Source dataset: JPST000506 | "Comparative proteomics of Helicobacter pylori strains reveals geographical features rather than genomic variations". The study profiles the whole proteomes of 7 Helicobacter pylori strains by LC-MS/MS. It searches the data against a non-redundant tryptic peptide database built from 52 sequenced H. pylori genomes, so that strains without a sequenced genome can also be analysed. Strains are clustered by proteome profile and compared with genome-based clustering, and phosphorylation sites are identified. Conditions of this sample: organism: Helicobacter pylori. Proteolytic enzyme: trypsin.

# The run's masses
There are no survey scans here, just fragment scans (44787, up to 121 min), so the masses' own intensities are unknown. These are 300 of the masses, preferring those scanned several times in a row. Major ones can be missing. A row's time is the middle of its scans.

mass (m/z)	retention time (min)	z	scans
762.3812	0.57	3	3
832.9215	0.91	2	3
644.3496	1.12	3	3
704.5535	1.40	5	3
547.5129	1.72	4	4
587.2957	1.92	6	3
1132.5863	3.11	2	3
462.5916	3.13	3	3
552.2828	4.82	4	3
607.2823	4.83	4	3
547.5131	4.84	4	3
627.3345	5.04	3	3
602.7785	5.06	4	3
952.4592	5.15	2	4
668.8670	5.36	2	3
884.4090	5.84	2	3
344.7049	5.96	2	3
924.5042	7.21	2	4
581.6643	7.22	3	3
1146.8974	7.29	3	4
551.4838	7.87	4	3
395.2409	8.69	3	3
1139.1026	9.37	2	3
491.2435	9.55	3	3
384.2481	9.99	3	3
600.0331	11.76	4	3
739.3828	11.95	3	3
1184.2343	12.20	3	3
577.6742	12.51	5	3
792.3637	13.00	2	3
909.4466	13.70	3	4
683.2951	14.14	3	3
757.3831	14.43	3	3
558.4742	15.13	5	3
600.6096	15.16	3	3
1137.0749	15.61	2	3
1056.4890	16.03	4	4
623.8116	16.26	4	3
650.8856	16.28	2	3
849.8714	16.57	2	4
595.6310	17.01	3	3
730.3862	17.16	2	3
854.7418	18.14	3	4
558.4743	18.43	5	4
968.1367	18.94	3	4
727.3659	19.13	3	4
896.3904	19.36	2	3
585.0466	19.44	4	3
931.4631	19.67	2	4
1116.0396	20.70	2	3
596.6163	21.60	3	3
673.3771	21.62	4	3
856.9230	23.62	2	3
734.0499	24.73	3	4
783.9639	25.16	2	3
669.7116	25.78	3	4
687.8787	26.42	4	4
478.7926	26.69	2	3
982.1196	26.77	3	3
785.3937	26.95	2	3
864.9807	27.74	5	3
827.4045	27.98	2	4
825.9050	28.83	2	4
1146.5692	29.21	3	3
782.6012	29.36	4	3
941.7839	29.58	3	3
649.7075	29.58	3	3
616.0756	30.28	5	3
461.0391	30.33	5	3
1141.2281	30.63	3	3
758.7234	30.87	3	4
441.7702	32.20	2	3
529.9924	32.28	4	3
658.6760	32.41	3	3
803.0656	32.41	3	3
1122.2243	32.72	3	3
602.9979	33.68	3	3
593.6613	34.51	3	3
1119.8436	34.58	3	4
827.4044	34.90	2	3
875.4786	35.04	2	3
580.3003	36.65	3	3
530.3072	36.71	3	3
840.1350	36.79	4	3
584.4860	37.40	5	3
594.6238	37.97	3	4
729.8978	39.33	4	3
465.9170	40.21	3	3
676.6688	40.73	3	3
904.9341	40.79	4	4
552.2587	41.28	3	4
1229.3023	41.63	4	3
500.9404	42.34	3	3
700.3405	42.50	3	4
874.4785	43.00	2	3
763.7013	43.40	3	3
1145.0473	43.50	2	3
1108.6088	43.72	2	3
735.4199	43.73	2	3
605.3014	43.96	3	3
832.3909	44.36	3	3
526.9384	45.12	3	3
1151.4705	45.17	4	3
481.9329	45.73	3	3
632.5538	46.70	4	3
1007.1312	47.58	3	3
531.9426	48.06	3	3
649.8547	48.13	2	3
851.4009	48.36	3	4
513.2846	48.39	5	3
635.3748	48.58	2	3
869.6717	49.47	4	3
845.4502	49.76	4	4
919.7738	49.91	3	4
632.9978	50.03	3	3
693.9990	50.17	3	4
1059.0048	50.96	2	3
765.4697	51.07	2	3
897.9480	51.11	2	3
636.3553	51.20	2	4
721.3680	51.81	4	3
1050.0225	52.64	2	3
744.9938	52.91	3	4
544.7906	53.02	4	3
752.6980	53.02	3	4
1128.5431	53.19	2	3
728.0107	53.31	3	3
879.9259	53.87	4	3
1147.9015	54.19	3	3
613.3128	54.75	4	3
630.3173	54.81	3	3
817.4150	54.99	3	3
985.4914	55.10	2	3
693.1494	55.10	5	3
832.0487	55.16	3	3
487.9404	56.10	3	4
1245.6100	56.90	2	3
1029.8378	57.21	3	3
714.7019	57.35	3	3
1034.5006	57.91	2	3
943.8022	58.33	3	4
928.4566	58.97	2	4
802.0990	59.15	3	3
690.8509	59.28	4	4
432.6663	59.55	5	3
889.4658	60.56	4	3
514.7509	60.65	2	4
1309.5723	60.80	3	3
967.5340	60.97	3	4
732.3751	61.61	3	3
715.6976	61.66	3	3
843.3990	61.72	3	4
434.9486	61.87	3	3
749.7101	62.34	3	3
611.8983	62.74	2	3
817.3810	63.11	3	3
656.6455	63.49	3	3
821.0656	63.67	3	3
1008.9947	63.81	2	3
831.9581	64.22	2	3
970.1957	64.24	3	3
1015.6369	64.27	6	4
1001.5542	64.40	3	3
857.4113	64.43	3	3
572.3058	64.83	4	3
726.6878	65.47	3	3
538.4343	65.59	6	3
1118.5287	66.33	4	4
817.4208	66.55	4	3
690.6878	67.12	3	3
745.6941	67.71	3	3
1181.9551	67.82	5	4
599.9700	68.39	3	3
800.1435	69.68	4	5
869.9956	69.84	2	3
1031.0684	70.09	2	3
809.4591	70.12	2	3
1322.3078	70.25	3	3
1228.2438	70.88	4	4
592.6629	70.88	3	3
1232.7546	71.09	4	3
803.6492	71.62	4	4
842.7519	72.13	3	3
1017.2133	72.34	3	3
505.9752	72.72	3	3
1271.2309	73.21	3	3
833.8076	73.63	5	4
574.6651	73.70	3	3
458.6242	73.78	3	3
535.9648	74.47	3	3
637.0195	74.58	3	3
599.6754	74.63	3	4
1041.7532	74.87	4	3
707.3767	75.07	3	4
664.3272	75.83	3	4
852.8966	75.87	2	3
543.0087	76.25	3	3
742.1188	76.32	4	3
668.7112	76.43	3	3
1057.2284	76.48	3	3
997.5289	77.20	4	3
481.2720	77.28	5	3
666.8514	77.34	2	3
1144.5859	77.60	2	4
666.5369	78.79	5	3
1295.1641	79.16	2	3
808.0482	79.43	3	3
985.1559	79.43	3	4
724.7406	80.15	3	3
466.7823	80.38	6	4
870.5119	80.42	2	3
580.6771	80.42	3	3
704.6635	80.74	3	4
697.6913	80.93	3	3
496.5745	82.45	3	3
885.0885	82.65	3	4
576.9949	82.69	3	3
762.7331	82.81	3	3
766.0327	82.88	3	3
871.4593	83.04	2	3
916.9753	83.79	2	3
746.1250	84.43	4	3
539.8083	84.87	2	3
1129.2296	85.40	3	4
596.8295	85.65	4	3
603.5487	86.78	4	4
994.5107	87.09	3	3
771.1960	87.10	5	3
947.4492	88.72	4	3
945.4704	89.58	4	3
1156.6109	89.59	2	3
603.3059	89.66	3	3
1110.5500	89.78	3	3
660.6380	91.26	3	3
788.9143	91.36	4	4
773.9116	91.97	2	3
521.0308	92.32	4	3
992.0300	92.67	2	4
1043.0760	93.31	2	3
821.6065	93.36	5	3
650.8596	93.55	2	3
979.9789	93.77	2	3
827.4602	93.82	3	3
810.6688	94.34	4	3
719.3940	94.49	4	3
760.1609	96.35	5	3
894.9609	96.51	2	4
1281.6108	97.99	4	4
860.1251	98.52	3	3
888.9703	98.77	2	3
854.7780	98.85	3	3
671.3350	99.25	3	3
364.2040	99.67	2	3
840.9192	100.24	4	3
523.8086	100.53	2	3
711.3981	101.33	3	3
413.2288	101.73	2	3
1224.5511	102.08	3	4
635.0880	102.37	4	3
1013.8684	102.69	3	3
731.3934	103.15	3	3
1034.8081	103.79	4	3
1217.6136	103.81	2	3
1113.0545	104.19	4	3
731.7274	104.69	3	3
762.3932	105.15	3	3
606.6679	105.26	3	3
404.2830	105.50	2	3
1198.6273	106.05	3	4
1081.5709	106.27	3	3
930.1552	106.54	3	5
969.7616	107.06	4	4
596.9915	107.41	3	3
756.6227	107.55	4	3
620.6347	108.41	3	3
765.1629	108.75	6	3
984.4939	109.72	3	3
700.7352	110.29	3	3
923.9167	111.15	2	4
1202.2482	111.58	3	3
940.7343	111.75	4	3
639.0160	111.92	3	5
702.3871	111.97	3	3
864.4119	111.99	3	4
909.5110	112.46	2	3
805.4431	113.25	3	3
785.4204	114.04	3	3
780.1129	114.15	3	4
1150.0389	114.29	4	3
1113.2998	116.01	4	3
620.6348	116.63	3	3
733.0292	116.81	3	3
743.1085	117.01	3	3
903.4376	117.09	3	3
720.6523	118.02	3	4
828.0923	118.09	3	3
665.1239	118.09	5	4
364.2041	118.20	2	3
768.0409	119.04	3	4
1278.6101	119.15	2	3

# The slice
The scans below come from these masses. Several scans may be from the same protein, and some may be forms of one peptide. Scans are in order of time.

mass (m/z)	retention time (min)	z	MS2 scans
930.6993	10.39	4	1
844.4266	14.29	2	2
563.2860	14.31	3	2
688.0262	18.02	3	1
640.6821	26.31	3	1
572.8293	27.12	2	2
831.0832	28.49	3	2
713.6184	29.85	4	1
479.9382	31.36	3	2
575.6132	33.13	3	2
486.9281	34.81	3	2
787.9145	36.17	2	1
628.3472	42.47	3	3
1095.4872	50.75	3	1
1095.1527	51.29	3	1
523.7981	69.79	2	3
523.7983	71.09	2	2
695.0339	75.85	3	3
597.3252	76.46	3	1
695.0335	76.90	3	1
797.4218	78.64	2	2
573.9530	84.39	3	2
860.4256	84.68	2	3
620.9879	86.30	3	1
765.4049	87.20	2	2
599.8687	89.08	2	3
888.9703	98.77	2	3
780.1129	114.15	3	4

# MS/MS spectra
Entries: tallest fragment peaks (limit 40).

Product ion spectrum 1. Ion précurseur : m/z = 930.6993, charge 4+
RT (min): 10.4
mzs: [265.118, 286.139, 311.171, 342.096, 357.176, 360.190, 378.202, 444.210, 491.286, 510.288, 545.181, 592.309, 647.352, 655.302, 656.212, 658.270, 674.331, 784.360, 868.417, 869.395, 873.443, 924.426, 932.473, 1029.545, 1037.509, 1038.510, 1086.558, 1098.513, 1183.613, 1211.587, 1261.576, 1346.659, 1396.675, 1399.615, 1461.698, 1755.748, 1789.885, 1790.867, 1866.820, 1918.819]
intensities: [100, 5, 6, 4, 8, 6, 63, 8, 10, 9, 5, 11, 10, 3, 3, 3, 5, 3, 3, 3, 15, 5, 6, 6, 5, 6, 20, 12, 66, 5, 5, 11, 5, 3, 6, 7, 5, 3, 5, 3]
Possible sequences:
* TYLLQDDEGQITESHSISAGLDYPGVGPEHSYLK, 90%
Annotated peaks:
265.118 b2
286.139 int. GLD
311.171 int. PGVG
357.176 int. LQD
360.190 b3-H2O
378.202 b3
491.286 b4
510.288 y4
592.309 y11²⁺
647.352 y5
873.443 y7
1029.545 y9
1086.558 y10
1183.613 y11
1346.659 y12
1461.698 y13
1789.885 y17

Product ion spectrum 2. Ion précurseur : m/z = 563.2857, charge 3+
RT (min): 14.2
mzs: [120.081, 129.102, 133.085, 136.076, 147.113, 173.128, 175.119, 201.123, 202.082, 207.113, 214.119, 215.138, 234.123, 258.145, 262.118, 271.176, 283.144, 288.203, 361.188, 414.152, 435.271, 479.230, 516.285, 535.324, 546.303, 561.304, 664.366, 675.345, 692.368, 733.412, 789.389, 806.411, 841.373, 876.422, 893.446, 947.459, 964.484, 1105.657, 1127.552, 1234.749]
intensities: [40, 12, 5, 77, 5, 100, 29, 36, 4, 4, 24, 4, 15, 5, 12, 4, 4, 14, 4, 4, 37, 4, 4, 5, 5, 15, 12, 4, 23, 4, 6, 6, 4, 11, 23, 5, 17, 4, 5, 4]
Possible sequences:
* SLVNFYASNQEFIR, 99%
Annotated peaks:
120.081 imm. F
136.076 imm. Y
173.128 a2
175.119 y1
201.123 b2
202.082 int. SN
214.119 int. VN
234.123 int. NF-CO
262.118 int. NF
271.176 y2-NH3
288.203 y2
361.188 int. VNF
435.271 y3
546.303 y4-H2O
561.304 b5
675.345 y5-NH3
692.368 y5
789.389 y6-NH3
806.411 y6
876.422 y7-NH3
893.446 y7
947.459 y8-NH3
964.484 y8
1127.552 y9

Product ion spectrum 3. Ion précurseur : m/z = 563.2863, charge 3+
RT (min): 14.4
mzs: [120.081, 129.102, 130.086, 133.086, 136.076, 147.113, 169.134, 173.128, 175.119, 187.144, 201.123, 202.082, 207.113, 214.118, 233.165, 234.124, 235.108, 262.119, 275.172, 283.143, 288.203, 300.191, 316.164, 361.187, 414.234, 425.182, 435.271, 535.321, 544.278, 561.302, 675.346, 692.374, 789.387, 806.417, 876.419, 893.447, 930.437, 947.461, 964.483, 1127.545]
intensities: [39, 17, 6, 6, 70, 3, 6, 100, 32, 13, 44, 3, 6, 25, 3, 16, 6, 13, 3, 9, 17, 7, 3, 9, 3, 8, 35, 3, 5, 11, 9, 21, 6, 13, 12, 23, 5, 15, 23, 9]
The same precursor as scan 2 and at about the same time. Recurring here: scan 2's y1, y2, y3, y5, y6, y7, y8 and y9.
Possible sequences:
* SLVNFYASNQEFIR, 99%
Annotated peaks:
120.081 imm. F
136.076 imm. Y
173.128 a2
175.119 y1
201.123 b2
202.082 int. SN
207.113 int. YA-CO
214.118 int. VN
234.124 int. NF-CO
235.108 int. YA
262.119 int. NF
288.203 y2
300.191 b3
361.187 int. VNF
414.234 b4
425.182 int. NFY
435.271 y3
544.278 b5-NH3
561.302 b5
675.346 y5-NH3
692.374 y5
789.387 y6-NH3
806.417 y6
876.419 y7-NH3
893.447 y7
947.461 y8-NH3
964.483 y8
1127.545 y9

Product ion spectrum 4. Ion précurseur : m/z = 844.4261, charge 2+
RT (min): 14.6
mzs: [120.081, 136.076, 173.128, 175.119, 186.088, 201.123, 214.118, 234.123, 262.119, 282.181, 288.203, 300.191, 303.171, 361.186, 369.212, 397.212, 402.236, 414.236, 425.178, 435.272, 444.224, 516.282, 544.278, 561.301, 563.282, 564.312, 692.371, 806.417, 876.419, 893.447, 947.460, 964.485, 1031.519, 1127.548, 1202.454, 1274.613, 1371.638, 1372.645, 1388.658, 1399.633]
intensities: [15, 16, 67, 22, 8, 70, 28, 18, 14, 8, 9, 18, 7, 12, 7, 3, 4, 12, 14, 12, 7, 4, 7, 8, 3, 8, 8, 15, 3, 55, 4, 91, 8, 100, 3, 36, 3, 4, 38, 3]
Same neutral mass as scan 3, in a different charge state and at about the same time. The peaks in common include that scan's y1, y2, y3, y5, y6, y7, y8 and y9.
Possible sequences:
* SLVNFYASNQEFIR, 99%
Annotated peaks:
120.081 imm. F
136.076 imm. Y
173.128 a2
175.119 y1
201.123 b2
214.118 int. VN
234.123 int. NF-CO
262.119 int. NF
282.181 b3-H2O
288.203 y2
300.191 b3
361.186 int. VNF
397.212 b4-NH3
414.236 b4
435.272 y3
544.278 b5-NH3
561.301 b5
564.312 y4
692.371 y5
806.417 y6
876.419 y7-NH3
893.447 y7
947.460 y8-NH3
964.485 y8
1127.548 y9
1274.613 y10
1371.638 y11-NH3
1372.645 y11-NH3 13C
1388.658 y11

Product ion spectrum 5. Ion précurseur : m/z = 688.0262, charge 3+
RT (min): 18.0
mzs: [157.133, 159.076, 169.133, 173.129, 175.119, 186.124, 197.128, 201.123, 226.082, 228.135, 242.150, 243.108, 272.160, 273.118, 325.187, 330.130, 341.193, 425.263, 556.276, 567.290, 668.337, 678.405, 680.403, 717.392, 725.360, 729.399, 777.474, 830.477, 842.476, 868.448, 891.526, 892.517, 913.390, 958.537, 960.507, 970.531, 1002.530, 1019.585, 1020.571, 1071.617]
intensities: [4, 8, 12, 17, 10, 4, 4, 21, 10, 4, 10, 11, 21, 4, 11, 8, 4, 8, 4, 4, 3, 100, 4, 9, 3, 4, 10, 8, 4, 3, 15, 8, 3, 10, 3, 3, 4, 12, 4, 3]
Possible sequences:
* SANQSIEEALQNVPGVHIR, 90%
Annotated peaks:
159.076 b2
169.133 int. VP-CO
173.129 int. SI-CO
175.119 y1
197.128 int. VP
201.123 int. SI
242.150 int. LQ
243.108 int. NQ
273.118 b3
330.130 int. EEA
425.263 y3
678.405 y6
777.474 y7
913.390 b9-NH3

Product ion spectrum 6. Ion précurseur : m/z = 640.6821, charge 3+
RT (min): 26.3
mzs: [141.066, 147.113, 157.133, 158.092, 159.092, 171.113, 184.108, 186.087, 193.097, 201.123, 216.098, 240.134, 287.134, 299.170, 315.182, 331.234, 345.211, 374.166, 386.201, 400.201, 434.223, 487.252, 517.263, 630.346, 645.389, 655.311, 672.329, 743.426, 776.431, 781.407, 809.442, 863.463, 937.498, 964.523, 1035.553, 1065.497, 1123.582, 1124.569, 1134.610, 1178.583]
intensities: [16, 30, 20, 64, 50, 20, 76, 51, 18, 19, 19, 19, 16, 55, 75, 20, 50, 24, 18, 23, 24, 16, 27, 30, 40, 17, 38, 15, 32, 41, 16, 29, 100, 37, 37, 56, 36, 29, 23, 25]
Possible sequences:
* NALSSQAIVATSMSNLALK via the M+1 peak, 99%
Annotated peaks:
147.113 y1
158.092 a2
171.113 int. VA
186.087 b2
201.123 int. LS
216.098 int. SQ
287.134 int. SQA
299.170 b3
331.234 y3
374.166 int. SSQA
386.201 b4
645.389 y6
655.311 b7-NH3
672.329 b7
776.431 y7
863.463 y8
937.498 b10-H2O
964.523 y9
1035.553 y10
1134.610 y11

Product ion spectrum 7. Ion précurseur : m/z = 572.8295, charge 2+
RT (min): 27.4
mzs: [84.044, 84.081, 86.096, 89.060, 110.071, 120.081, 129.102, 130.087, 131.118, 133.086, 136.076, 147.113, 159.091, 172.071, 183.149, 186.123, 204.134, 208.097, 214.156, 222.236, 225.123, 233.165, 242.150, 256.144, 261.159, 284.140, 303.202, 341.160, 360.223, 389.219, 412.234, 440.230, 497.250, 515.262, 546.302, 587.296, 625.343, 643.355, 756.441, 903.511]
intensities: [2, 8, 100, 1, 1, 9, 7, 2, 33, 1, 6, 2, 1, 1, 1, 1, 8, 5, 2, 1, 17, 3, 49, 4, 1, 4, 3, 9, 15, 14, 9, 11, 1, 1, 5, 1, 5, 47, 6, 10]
Possible sequences:
* LQFIPWGVGK, 99%
Annotated peaks:
84.044 imm. Q-NH3
84.081 imm. K-NH3
86.096 imm. L/I
120.081 imm. F
129.102 y1-H2O
130.087 y1-NH3
147.113 y1
159.091 imm. W
186.123 y2-H2O
204.134 y2
214.156 a2
225.123 b2-NH3
233.165 int. FI-CO
242.150 b2
256.144 int. PW-CO
261.159 int. FI
284.140 int. PW
303.202 y3
341.160 int. PWG
360.223 y4
389.219 b3
440.230 int. PWGV
497.250 int. PWGVG
546.302 y5
643.355 y6
756.441 y7
903.511 y8

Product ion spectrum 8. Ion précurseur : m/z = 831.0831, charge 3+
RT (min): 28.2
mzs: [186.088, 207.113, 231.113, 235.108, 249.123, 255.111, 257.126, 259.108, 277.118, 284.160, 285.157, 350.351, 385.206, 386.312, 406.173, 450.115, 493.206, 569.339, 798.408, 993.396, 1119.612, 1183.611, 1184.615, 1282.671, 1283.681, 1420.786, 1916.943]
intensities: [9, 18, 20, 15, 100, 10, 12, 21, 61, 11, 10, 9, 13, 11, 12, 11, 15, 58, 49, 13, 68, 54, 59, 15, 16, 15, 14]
Possible sequences:
* EFFSPSVTIHYPM(ox)EQLPLSPR, 60%
Annotated peaks:
207.113 int. FS-CO
235.108 int. FS
249.123 a2
259.108 b2-H2O
277.118 b2
284.160 int. PSV
385.206 int. PSVT
406.173 b3-H2O
493.206 b4-H2O
569.339 y5
1119.612 y10-CH4SO
1183.611 y10
1184.615 y10 13C
1282.671 y11-CH4SO
1283.681 y11-CH4SO 13C

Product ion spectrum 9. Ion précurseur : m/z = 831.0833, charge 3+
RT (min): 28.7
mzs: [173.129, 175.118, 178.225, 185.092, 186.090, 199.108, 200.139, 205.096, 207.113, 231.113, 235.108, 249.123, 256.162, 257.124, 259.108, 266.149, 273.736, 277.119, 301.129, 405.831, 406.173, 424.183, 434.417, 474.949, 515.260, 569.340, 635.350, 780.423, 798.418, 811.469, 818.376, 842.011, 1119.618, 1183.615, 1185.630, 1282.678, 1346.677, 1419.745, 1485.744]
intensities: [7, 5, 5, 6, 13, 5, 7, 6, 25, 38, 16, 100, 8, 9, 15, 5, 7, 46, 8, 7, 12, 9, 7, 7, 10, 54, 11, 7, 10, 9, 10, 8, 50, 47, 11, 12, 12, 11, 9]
Possible sequences:
* EFFSPSVTIHYPM(ox)EQLPLSPR, 90%
Annotated peaks:
175.118 y1
185.092 int. SP
207.113 int. FS-CO
235.108 int. FS
249.123 a2
259.108 b2-H2O
277.119 b2
301.129 int. HY
406.173 b3-H2O
424.183 b3
515.260 int. TIHY
569.340 y5
635.350 int. PSVTIH
1119.618 y10-CH4SO
1183.615 y10
1282.678 y11-CH4SO
1346.677 y11
1419.745 y12-CH4SO

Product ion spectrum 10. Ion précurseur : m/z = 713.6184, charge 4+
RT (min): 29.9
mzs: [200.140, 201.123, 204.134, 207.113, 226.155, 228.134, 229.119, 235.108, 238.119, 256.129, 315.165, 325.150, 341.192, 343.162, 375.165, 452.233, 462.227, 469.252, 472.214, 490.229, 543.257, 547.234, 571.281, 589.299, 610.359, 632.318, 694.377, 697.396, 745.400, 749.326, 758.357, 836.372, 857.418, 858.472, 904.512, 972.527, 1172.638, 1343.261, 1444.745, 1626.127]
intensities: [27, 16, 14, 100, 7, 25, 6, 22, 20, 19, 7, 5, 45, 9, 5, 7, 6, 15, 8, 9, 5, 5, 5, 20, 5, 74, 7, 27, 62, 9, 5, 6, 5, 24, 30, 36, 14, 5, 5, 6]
Possible sequences:
* AYPSASFVC(cam)SPKLDGVSLNLLYQHGK, 90%
Annotated peaks:
200.140 int. LN-CO
201.123 int. SL
204.134 y2
207.113 a2
226.155 int. PK
228.134 int. LN
229.119 int. LD
235.108 b2
238.119 int. PSA-H2O
256.129 int. PSA
315.165 int. SLN
341.192 y3
343.162 int. PSAS
469.252 y4
472.214 b5-H2O
490.229 b5
589.299 int. PSASFV
610.359 int. PKLDGV
632.318 y5
745.400 y6
858.472 y7
972.527 y8
1172.638 y10

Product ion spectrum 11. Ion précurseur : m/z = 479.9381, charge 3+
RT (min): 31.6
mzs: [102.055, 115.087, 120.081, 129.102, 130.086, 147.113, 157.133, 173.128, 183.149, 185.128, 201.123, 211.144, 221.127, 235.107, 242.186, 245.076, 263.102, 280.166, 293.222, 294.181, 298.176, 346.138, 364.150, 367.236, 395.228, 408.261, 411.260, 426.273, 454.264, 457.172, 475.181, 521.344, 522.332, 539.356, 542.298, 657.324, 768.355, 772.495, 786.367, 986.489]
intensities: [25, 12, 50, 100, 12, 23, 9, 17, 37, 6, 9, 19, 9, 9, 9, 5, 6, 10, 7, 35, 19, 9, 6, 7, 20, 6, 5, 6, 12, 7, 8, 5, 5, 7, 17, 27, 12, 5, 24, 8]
Possible sequences:
* LKPLSLEDFTFK, 99%
Annotated peaks:
102.055 imm. E
120.081 imm. F
129.102 y1-H2O
130.086 y1-NH3
147.113 y1
173.128 int. LS-CO
183.149 int. PL-CO
201.123 int. LS
211.144 int. PL
235.107 int. DF-CO
242.186 b2
245.076 int. ED
263.102 int. DF
280.166 int. PLS-H2O
294.181 y2
298.176 int. PLS
346.138 int. DFT-H2O
364.150 int. DFT
395.228 y3
411.260 int. PLSL
426.273 int. KPLS
521.344 b5-H2O
522.332 b5-NH3
539.356 b5
542.298 y4
657.324 y5
768.355 y6-H2O
786.367 y6
986.489 y8

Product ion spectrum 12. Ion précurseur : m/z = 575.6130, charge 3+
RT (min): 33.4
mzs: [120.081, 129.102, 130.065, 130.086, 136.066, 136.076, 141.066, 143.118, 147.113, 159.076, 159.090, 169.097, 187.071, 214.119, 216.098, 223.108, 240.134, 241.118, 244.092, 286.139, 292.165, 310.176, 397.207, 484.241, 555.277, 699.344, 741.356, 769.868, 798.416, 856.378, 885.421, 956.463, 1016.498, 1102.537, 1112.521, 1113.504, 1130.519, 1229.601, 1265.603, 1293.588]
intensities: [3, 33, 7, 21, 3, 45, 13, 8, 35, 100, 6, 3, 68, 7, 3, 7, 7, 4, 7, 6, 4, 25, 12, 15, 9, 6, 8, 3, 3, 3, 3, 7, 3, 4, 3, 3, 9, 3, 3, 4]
Possible sequences:
* DAVNEALRDWASSYK, 99%
Annotated peaks:
129.102 y1-H2O
130.086 y1-NH3
136.076 imm. Y
147.113 y1
159.076 a2
159.090 imm. W
187.071 b2
214.119 int. VN
216.098 int. NE-CO
244.092 int. NE
286.139 b3
292.165 y2-H2O
310.176 y2
397.207 y3
484.241 y4
555.277 y5
741.356 y6
856.378 y7

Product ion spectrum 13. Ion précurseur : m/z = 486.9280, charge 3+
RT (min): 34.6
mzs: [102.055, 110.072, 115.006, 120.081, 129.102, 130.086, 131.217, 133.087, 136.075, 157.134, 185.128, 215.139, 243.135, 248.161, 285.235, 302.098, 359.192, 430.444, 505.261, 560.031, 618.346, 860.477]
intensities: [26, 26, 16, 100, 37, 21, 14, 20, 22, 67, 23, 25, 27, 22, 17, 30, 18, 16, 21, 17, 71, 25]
Possible sequences:
* ALDDAILELEQTK, 90%
Annotated peaks:
102.055 imm. E
129.102 y1-H2O
130.086 y1-NH3
157.134 a2
185.128 b2
215.139 int. LE-CO
243.135 int. LE
248.161 y2
302.098 int. DDA
359.192 y3-NH3
505.261 y4
618.346 y5
860.477 y7

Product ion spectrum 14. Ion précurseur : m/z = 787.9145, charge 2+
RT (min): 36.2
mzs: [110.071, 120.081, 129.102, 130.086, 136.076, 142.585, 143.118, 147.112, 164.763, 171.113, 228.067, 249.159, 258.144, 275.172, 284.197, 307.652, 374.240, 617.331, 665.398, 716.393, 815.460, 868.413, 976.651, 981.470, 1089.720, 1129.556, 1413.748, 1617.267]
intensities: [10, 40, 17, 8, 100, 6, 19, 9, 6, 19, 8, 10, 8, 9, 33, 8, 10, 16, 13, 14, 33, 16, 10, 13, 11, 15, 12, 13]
Possible sequences:
* GILYFLNQSYTQK, 90%
Annotated peaks:
120.081 imm. F
129.102 y1-H2O
130.086 y1-NH3
136.076 imm. Y
143.118 a2
147.112 y1
171.113 b2
258.144 y2-NH3
275.172 y2
284.197 b3
868.413 y7

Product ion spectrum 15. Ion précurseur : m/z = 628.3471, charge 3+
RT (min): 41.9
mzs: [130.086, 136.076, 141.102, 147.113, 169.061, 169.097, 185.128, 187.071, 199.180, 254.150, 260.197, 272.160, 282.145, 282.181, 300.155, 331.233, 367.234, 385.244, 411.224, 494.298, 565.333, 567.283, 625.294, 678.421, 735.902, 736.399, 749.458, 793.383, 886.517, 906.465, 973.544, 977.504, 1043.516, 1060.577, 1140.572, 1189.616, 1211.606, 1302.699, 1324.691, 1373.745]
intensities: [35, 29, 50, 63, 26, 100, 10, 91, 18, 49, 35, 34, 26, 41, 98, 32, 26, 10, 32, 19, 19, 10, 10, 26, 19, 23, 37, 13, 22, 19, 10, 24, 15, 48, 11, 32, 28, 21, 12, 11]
Possible sequences:
* EGIIPALESSHALAYALK, 99%
Annotated peaks:
130.086 y1-NH3
136.076 imm. Y
141.102 int. PA-CO
147.113 y1
169.061 b2-H2O
169.097 int. PA
185.128 int. AL
187.071 b2
260.197 y2
272.160 a3
282.145 b3-H2O
282.181 int. IPA
300.155 b3
331.233 y3
411.224 int. PALE
494.298 y4
565.333 y5
678.421 y6
735.902 y14²⁺
736.399 y14²⁺ 13C
749.458 y7
886.517 y8
973.544 y9
1060.577 y10
1189.616 y11
1302.699 y12
1373.745 y13

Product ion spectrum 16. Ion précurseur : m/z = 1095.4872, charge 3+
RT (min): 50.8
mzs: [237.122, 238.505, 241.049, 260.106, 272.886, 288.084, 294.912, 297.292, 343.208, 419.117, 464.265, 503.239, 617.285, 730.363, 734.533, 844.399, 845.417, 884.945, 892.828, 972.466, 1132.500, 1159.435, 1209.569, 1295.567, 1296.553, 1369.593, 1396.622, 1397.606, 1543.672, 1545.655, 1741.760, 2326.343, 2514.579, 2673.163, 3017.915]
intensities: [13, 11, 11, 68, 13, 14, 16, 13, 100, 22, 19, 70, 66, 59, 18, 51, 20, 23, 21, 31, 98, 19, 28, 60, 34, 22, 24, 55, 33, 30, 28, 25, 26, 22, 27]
Possible sequences:
* VC(cam)PIC(cam)SHELLC(cam)EEIFTYC(cam)QNLNC(cam)PAR via the M+1 peak, 99%
Annotated peaks:
260.106 b2
343.208 y3
503.239 y4
617.285 y5
730.363 y6
844.399 y7
972.466 y8
1132.500 y9
1209.569 b10
1295.567 y10
1369.593 b11
1396.622 y11
1543.672 y12

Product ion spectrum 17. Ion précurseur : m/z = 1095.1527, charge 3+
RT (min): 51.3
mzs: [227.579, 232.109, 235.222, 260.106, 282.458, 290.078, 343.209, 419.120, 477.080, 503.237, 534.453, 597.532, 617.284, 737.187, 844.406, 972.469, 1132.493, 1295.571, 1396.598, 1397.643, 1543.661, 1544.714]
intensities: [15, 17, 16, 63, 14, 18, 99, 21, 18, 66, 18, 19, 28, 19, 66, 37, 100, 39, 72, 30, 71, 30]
Possible sequences:
* VC(cam)PIC(cam)SHELLC(cam)EEIFTYC(cam)QNLNC(cam)PAR, 90%
Annotated peaks:
232.109 a2
260.106 b2
290.078 int. C(cam)E
343.209 y3
419.120 int. C(cam)EE
503.237 y4
617.284 y5
844.406 y7
972.469 y8
1132.493 y9
1295.571 y10
1396.598 y11
1543.661 y12

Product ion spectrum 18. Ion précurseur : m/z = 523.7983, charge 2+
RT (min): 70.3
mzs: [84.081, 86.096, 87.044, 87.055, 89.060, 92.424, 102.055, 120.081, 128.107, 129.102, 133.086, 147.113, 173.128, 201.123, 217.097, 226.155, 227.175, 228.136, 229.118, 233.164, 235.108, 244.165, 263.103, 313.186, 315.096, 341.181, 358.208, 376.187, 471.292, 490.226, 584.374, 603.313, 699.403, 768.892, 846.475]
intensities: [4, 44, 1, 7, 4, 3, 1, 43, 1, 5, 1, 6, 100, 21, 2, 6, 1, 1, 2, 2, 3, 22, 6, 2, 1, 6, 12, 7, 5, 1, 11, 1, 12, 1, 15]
Possible sequences:
* SLFDLLNPK, 99%
Annotated peaks:
84.081 imm. K-NH3
86.096 imm. L/I
87.055 imm. N
120.081 imm. F
129.102 y1-H2O
147.113 y1
173.128 a2
201.123 b2
226.155 y2-H2O
227.175 int. LL
228.136 int. LN
229.118 int. DL
235.108 int. FD-CO
244.165 y2
263.103 int. FD
341.181 y3-NH3
358.208 y3
376.187 int. LFD
471.292 y4
584.374 y5
699.403 y6
846.475 y7

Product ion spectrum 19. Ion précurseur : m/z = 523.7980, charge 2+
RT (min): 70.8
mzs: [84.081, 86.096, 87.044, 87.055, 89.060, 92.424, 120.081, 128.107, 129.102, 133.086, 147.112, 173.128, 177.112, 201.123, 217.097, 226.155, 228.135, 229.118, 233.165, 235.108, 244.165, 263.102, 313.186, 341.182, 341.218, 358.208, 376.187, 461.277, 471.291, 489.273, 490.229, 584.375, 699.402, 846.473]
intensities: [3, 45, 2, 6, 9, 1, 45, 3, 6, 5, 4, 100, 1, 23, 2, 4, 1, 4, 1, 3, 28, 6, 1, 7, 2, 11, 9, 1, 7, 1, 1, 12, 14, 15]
Same precursor as scan 18. The peaks in common include scan 18's b2, y1, y2, y3, y4, y5, y6 and y7.
Possible sequences:
* SLFDLLNPK, 99%
Annotated peaks:
84.081 imm. K-NH3
86.096 imm. L/I
87.055 imm. N
120.081 imm. F
129.102 y1-H2O
147.112 y1
173.128 a2
201.123 b2
226.155 y2-H2O
228.135 int. LN
229.118 int. DL
235.108 int. FD-CO
244.165 y2
263.102 int. FD
341.182 y3-NH3
341.218 int. LLN
358.208 y3
376.187 int. LFD
471.291 y4
489.273 int. LFDL
584.375 y5
699.402 y6
846.473 y7

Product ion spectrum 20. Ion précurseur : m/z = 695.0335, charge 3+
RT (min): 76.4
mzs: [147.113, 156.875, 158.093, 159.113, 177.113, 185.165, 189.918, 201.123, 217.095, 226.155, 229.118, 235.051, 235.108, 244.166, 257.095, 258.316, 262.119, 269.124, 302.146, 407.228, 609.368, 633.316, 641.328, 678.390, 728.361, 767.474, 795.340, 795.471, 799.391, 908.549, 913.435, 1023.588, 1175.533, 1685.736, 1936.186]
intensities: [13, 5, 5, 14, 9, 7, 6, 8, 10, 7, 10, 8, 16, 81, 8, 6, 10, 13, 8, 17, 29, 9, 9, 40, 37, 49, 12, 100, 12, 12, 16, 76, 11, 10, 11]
Possible sequences:
* ERPLLSVIDFNASSFYPK, 99%
Annotated peaks:
147.113 y1
201.123 int. LS
217.095 int. SF-H2O
226.155 y2-H2O
229.118 int. ID
235.108 int. SF
244.166 y2
262.119 int. FN
269.124 b2-NH3
407.228 y3
609.368 b5
641.328 y5
678.390 b6-H2O
728.361 y6
767.474 a7
795.471 b7
799.391 y7
908.549 b8
913.435 y8
1023.588 b9
1175.533 y10

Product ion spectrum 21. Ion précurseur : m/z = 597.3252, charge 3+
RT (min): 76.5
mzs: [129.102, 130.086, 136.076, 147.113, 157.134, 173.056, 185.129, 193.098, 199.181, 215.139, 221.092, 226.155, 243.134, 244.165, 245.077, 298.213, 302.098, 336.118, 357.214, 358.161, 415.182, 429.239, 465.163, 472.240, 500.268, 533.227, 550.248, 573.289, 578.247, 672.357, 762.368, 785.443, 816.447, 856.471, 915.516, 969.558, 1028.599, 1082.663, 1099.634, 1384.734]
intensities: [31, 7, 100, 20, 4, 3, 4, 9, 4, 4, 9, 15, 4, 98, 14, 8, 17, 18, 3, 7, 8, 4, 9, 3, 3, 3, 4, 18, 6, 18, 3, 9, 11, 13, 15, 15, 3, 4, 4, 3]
Possible sequences:
* YGDEIIAIVTDLKDPK, 99%
Annotated peaks:
129.102 y1-H2O
130.086 y1-NH3
136.076 imm. Y
147.113 y1
157.134 int. IA-CO
173.056 int. GD
185.129 int. IA
193.098 a2
215.139 int. EI-CO
221.092 b2
226.155 y2-H2O
243.134 int. EI
244.165 y2
245.077 int. DE
298.213 int. IIA
302.098 int. GDE
336.118 b3
357.214 int. DLK
358.161 int. DEI
415.182 int. GDEI
465.163 b4
472.240 int. DLKD
550.248 a5
578.247 b5
762.368 b7
785.443 y14²⁺
816.447 y7
915.516 y8
1028.599 y9
1099.634 y10

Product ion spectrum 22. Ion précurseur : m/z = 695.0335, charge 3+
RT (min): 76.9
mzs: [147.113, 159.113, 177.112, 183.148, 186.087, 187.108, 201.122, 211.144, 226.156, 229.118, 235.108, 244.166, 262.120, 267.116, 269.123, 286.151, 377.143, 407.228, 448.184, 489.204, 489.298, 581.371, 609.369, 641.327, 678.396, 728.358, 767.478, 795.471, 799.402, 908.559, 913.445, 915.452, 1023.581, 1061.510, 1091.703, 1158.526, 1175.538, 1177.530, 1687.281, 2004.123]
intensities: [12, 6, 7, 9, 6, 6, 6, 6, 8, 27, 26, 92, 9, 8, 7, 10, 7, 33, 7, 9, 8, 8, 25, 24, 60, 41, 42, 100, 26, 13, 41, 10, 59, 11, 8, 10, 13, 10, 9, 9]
The same precursor as scan 20. Recurring here: that scan's y1, y2, y3, y5, y6, y7, y8 and y10.
Possible sequences:
* ERPLLSVIDFNASSFYPK, 99%
Annotated peaks:
147.113 y1
159.113 int. SV-CO
183.148 int. PL-CO
186.087 int. NA
187.108 int. SV
201.122 int. LS
211.144 int. PL
226.156 y2-H2O
229.118 int. ID
235.108 int. SF
244.166 y2
262.120 int. FN
269.123 b2-NH3
286.151 b2
377.143 int. DFN
407.228 y3
448.184 int. DFNA
609.369 b5
641.327 y5
678.396 b6-H2O
728.358 y6
767.478 a7
795.471 b7
799.402 y7
908.559 b8
913.445 y8
1023.581 b9
1158.526 y10-NH3
1175.538 y10

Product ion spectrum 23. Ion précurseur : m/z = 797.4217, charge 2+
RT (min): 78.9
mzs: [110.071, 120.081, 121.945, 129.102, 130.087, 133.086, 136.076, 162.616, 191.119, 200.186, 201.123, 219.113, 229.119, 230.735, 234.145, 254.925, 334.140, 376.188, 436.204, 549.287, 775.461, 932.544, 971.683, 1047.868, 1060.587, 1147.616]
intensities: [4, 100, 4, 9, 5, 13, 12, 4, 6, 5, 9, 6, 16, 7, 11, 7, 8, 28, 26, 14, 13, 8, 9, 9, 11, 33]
Possible sequences:
* LDFASEGVLLLSDSK, 50%
* LDFASEGVLILSDSK, 50%
Mass alone cannot separate the I and L versions.
Annotated peaks, taking the likeliest candidate:
120.081 imm. F
129.102 y1-H2O
130.087 y1-NH3
191.119 int. FA-CO
201.123 a2
219.113 int. FA
229.119 b2
234.145 y2
334.140 int. DFA
376.188 b3
436.204 y4
549.287 y5
775.461 y7
1060.587 y10
1147.616 y11

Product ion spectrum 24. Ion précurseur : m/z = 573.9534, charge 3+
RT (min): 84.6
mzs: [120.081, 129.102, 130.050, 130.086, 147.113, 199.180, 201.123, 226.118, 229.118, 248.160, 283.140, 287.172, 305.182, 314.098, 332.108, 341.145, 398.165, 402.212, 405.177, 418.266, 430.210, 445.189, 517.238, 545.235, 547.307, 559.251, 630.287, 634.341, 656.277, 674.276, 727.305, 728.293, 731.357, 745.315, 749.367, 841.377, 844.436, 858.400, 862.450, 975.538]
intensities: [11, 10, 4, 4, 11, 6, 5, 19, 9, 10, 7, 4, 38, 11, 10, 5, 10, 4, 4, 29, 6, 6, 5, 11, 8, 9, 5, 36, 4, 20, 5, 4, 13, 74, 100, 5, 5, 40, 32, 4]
Possible sequences:
* DPQGFEALIDSEIGTK, 99%
Annotated peaks:
120.081 imm. F
129.102 y1-H2O
130.086 y1-NH3
147.113 y1
201.123 y4-NH3²⁺
226.118 int. PQ
229.118 int. ID
248.160 y2
283.140 int. PQG
287.172 y3-H2O
305.182 y3
314.098 int. DSE-H2O
332.108 int. DSE
341.145 b3
398.165 b4
405.177 int. GFEA
418.266 y4
430.210 int. PQGF
445.189 int. IDSE
517.238 a5
545.235 b5
547.307 y5
559.251 int. PQGFE
630.287 int. PQGFEA
634.341 y6
674.276 b6
727.305 b7-H2O
728.293 b7-NH3
731.357 y7-H2O
745.315 b7
749.367 y7
841.377 b8-NH3
844.436 y8-H2O
858.400 b8
862.450 y8
975.538 y9

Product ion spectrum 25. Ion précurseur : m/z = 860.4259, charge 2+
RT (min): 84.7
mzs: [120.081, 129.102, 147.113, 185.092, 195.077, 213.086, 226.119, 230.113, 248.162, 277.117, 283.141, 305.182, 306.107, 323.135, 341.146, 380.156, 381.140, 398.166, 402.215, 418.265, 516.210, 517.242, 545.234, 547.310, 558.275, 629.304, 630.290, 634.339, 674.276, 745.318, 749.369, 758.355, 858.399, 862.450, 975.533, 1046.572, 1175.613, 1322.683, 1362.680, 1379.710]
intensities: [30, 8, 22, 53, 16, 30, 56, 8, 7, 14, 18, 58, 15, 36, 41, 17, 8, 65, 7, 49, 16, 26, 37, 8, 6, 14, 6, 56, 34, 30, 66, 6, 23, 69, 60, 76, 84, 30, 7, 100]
The same neutral mass as scan 24, in a different charge state and at about the same time. Recurring here: scan 24's y2, y3, y4, y5, y6, y7, y8 and y9.
Possible sequences:
* DPQGFEALIDSEIGTK, 99%
Annotated peaks:
120.081 imm. F
129.102 y1-H2O
147.113 y1
185.092 a2
195.077 b2-H2O
213.086 b2
226.119 int. PQ
248.162 y2
277.117 int. FE
283.141 int. PQG
305.182 y3
323.135 b3-H2O
341.146 b3
380.156 b4-H2O
381.140 b4-NH3
398.166 b4
418.265 y4
517.242 a5
545.234 b5
547.310 y5
630.290 int. PQGFEA
634.339 y6
674.276 b6
745.318 b7
749.369 y7
858.399 b8
862.450 y8
975.533 y9
1046.572 y10
1175.613 y11
1322.683 y12
1362.680 y13-NH3
1379.710 y13

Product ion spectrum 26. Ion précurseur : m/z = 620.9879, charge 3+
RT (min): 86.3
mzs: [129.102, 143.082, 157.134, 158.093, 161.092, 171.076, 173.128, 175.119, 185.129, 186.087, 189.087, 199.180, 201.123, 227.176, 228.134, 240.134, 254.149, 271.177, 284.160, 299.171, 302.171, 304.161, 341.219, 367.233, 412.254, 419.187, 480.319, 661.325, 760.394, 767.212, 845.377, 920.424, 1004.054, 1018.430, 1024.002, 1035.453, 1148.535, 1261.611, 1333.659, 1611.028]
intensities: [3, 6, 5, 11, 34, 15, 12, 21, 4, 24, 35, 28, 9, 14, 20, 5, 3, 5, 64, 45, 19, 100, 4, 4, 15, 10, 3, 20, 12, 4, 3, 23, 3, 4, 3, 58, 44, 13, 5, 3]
Possible sequences:
* TSLLNALLDC(cam)VNKDER, 99%
Annotated peaks:
157.134 int. AL-CO
158.093 y1-NH3
161.092 a2
171.076 b2-H2O
173.128 int. SL-CO
175.119 y1
185.129 int. AL
186.087 int. NA
189.087 b2
199.180 int. LL-CO
201.123 int. SL
227.176 int. LL
228.134 int. LN
284.160 b3-H2O
299.171 int. LNA
302.171 b3
304.161 y2
341.219 int. LLN
412.254 int. LLNA
419.187 y3
661.325 y5
760.394 y6
920.424 y7
1018.430 y8-NH3
1035.453 y8
1148.535 y9
1261.611 y10

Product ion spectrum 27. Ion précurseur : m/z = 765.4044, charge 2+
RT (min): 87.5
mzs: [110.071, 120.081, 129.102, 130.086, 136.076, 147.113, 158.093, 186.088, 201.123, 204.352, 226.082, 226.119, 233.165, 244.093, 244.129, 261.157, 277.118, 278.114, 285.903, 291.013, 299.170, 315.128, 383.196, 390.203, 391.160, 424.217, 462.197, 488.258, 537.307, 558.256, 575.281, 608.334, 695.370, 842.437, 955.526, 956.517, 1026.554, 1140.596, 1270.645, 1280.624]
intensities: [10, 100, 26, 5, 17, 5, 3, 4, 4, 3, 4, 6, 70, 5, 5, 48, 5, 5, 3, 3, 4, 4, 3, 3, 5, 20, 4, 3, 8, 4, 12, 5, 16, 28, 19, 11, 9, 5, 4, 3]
Possible sequences:
* LFENALFSALYNK, 99%
Annotated peaks:
120.081 imm. F
129.102 y1-H2O
130.086 y1-NH3
136.076 imm. Y
147.113 y1
158.093 int. NA-CO
186.088 int. NA
226.082 int. EN-H2O
233.165 a2
244.093 int. EN
244.129 y2-NH3
261.157 b2
277.118 int. FE
278.114 int. YN
299.170 int. NAL
315.128 int. ENA
390.203 b3
391.160 int. FEN
424.217 y3
462.197 int. FENA
537.307 y4
558.256 b5-NH3
575.281 b5
608.334 y5
695.370 y6
842.437 y7
955.526 y8
1026.554 y9
1140.596 y10

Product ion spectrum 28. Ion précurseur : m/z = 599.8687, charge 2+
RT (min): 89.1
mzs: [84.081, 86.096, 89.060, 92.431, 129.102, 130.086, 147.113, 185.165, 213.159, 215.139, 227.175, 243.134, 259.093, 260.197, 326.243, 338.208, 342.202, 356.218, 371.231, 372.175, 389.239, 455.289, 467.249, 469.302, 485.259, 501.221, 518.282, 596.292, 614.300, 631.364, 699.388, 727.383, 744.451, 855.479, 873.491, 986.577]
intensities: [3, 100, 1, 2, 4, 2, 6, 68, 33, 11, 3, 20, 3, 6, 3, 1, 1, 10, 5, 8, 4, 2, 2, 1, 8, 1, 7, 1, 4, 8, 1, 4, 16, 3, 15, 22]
Possible sequences:
* LVIELLEEIK, 99%
Annotated peaks:
84.081 imm. K-NH3
86.096 imm. L/I
129.102 y1-H2O
130.086 y1-NH3
147.113 y1
185.165 a2
213.159 b2
215.139 int. IE-CO
227.175 int. LL
243.134 int. IE
259.093 int. EE
260.197 y2
326.243 b3
338.208 int. IEL-H2O
342.202 int. VIE
356.218 int. IEL
371.231 y3-H2O
372.175 int. LEE
389.239 y3
455.289 b4
469.302 int. IELL
485.259 int. ELLE
518.282 y4
631.364 y5
744.451 y6
855.479 y7-H2O
873.491 y7
986.577 y8

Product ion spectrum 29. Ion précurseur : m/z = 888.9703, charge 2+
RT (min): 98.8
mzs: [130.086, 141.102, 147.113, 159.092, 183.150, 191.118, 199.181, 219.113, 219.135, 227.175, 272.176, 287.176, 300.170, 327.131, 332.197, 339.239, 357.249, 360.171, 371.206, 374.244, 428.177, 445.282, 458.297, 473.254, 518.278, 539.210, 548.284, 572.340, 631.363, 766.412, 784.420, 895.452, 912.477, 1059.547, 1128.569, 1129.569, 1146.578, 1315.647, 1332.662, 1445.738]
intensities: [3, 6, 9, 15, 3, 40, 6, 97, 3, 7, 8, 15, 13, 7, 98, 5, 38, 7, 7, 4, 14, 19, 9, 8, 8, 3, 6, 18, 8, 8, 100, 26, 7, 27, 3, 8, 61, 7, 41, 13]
Possible sequences:
* AFILWSFQPDNTPLK, 99%
Annotated peaks:
130.086 y1-NH3
147.113 y1
159.092 imm. W
191.118 a2
199.181 int. IL-CO
219.113 b2
227.175 int. IL
272.176 int. LW-CO
300.170 int. LW
327.131 int. PDN
332.197 b3
339.239 y3-H2O
357.249 y3
374.244 int. FIL
428.177 int. PDNT
445.282 b4
458.297 y4
572.340 y5
631.363 b5
766.412 y7-H2O
784.420 y7
895.452 y8-NH3
912.477 y8
1059.547 y9
1128.569 y10-H2O
1146.578 y10
1332.662 y11
1445.738 y12

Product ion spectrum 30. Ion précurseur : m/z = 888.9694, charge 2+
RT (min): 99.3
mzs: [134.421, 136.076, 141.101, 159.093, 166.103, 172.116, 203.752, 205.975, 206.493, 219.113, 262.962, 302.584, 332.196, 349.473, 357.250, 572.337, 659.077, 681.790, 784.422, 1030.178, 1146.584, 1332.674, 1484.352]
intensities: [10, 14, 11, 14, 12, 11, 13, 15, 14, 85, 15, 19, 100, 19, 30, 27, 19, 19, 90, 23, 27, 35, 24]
Same precursor as scan 29. Shared peaks include scan 29's b2, b3, y3, y5, y7, y10 and y11.
Possible sequences:
* AFILWSFQPDNTPLK, 99%
Annotated peaks:
159.093 imm. W
219.113 b2
332.196 b3
357.250 y3
572.337 y5
784.422 y7
1146.584 y10
1332.674 y11

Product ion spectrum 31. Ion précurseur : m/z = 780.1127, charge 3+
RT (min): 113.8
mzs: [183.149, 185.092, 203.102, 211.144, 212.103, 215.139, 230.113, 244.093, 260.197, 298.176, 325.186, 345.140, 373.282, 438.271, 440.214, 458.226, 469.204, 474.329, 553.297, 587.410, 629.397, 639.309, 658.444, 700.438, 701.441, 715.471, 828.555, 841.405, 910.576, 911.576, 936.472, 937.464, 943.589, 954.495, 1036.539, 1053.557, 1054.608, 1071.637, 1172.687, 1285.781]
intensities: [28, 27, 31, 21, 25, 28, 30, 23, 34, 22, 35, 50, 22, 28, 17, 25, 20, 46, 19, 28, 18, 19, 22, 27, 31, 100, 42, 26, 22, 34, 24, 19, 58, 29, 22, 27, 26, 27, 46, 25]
Possible sequences:
* TTLGPNEQLVLTQDLGALTIIK, 99%
Annotated peaks:
185.092 b2-H2O
203.102 b2
212.103 int. PN
215.139 int. TL
230.113 int. TQ
244.093 int. NE
260.197 y2
298.176 b3-H2O
345.140 int. TQD
373.282 y3
458.226 int. LTQD
469.204 int. PNEQ
474.329 y4
587.410 y5
658.444 y6
715.471 y7
828.555 y8
841.405 b8
936.472 b9-H2O
937.464 b9-NH3
943.589 y9
954.495 b9
1036.539 b10-NH3
1053.557 b10
1054.608 y10-NH3
1071.637 y10
1172.687 y11
1285.781 y12

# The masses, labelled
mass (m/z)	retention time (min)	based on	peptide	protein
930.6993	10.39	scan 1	TYLLQDDEGQITESHSISAGLDYPGVGPEHSYLK	trpB
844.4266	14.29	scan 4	SLVNFYASNQEFIR	ligA
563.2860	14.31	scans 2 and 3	SLVNFYASNQEFIR	ligA
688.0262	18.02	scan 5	SANQSIEEALQNVPGVHIR	Ligand-gated channel (A0A518YF47)
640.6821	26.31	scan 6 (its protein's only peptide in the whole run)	NALSSQAIVATSMSNLALK via the M+1 peak	glmM (rests on one peptide)
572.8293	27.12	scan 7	LQFIPWGVGK	ligA
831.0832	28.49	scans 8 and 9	EFFSPSVTIHYPM(ox)EQLPLSPR	nuoI
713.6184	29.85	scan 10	AYPSASFVC(cam)SPKLDGVSLNLLYQHGK	ligA
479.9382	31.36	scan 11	LKPLSLEDFTFK	Type II/IV secretion system ATPase subunit (A0AAW8XFG8)
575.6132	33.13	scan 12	DAVNEALRDWASSYK	trpB
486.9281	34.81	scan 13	ALDDAILELEQTK	dnaX
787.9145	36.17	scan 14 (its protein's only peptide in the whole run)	GILYFLNQSYTQK	site-specific DNA-methyltransferase (adenine-specific) (A0AAE7TRB7) (rests on one peptide)
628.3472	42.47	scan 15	EGIIPALESSHALAYALK	trpB
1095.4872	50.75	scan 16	VC(cam)PIC(cam)SHELLC(cam)EEIFTYC(cam)QNLNC(cam)PAR via the M+1 peak	ligA
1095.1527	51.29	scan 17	VC(cam)PIC(cam)SHELLC(cam)EEIFTYC(cam)QNLNC(cam)PAR	ligA
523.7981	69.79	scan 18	SLFDLLNPK	ligA
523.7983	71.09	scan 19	SLFDLLNPK	ligA
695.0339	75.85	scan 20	ERPLLSVIDFNASSFYPK	DNA replication regulator family protein (A0AAE7ASE3)
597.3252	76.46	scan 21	YGDEIIAIVTDLKDPK	RelA/SpoT family protein (A0ABD7CC42)
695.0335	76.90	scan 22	ERPLLSVIDFNASSFYPK	DNA replication regulator family protein (A0AAE7ASE3)
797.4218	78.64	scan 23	LDFASEGVLLLSDSK (I or L uncertain)	HP_1459 (or a close relative)
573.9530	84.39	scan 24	DPQGFEALIDSEIGTK	yidC
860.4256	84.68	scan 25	DPQGFEALIDSEIGTK	yidC
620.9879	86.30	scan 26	TSLLNALLDC(cam)VNKDER	Type II/IV secretion system ATPase subunit (A0AAW8XFG8)
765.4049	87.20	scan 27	LFENALFSALYNK	DNA replication regulator family protein (A0AAE7ASE3)
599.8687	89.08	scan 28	LVIELLEEIK	Competence protein (A0A1Q9JAE6)
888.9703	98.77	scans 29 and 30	AFILWSFQPDNTPLK	mqnC
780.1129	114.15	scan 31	TTLGPNEQLVLTQDLGALTIIK	a variant or close relative of yidC

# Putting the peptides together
- Scans 1, 12 and 15: 3 peptides of Tryptophan synthase beta chain (trpB, A0AAE7ATV5). These scans cover residues 166-180, 282-315 and 341-358 of its 393 residues.
- Scans 2, 3, 4, 7, 10, 16, 17, 18 and 19: 5 peptides of DNA ligase (ligA, A0AAW9KSF7). These scans cover residues 101-126, 214-223, 399-424 and 545-567 of its 656 residues.
- Scans 11 and 26: 2 peptides of Type II/IV secretion system ATPase subunit (RGC53_06875, A0AAW8XFG8). These scans cover residues 113-124 and 152-167 of its 304 residues.
- Scans 20, 22 and 27: 2 peptides of DNA replication regulator family protein (HK440_06830, A0AAE7ASE3). These scans cover residues 76-93 and 165-177 of its 180 residues.
- Scans 24, 25 and 31: 2 peptides of Membrane protein insertase YidC (yidC, A0AAW8XHL2) or of its close relatives.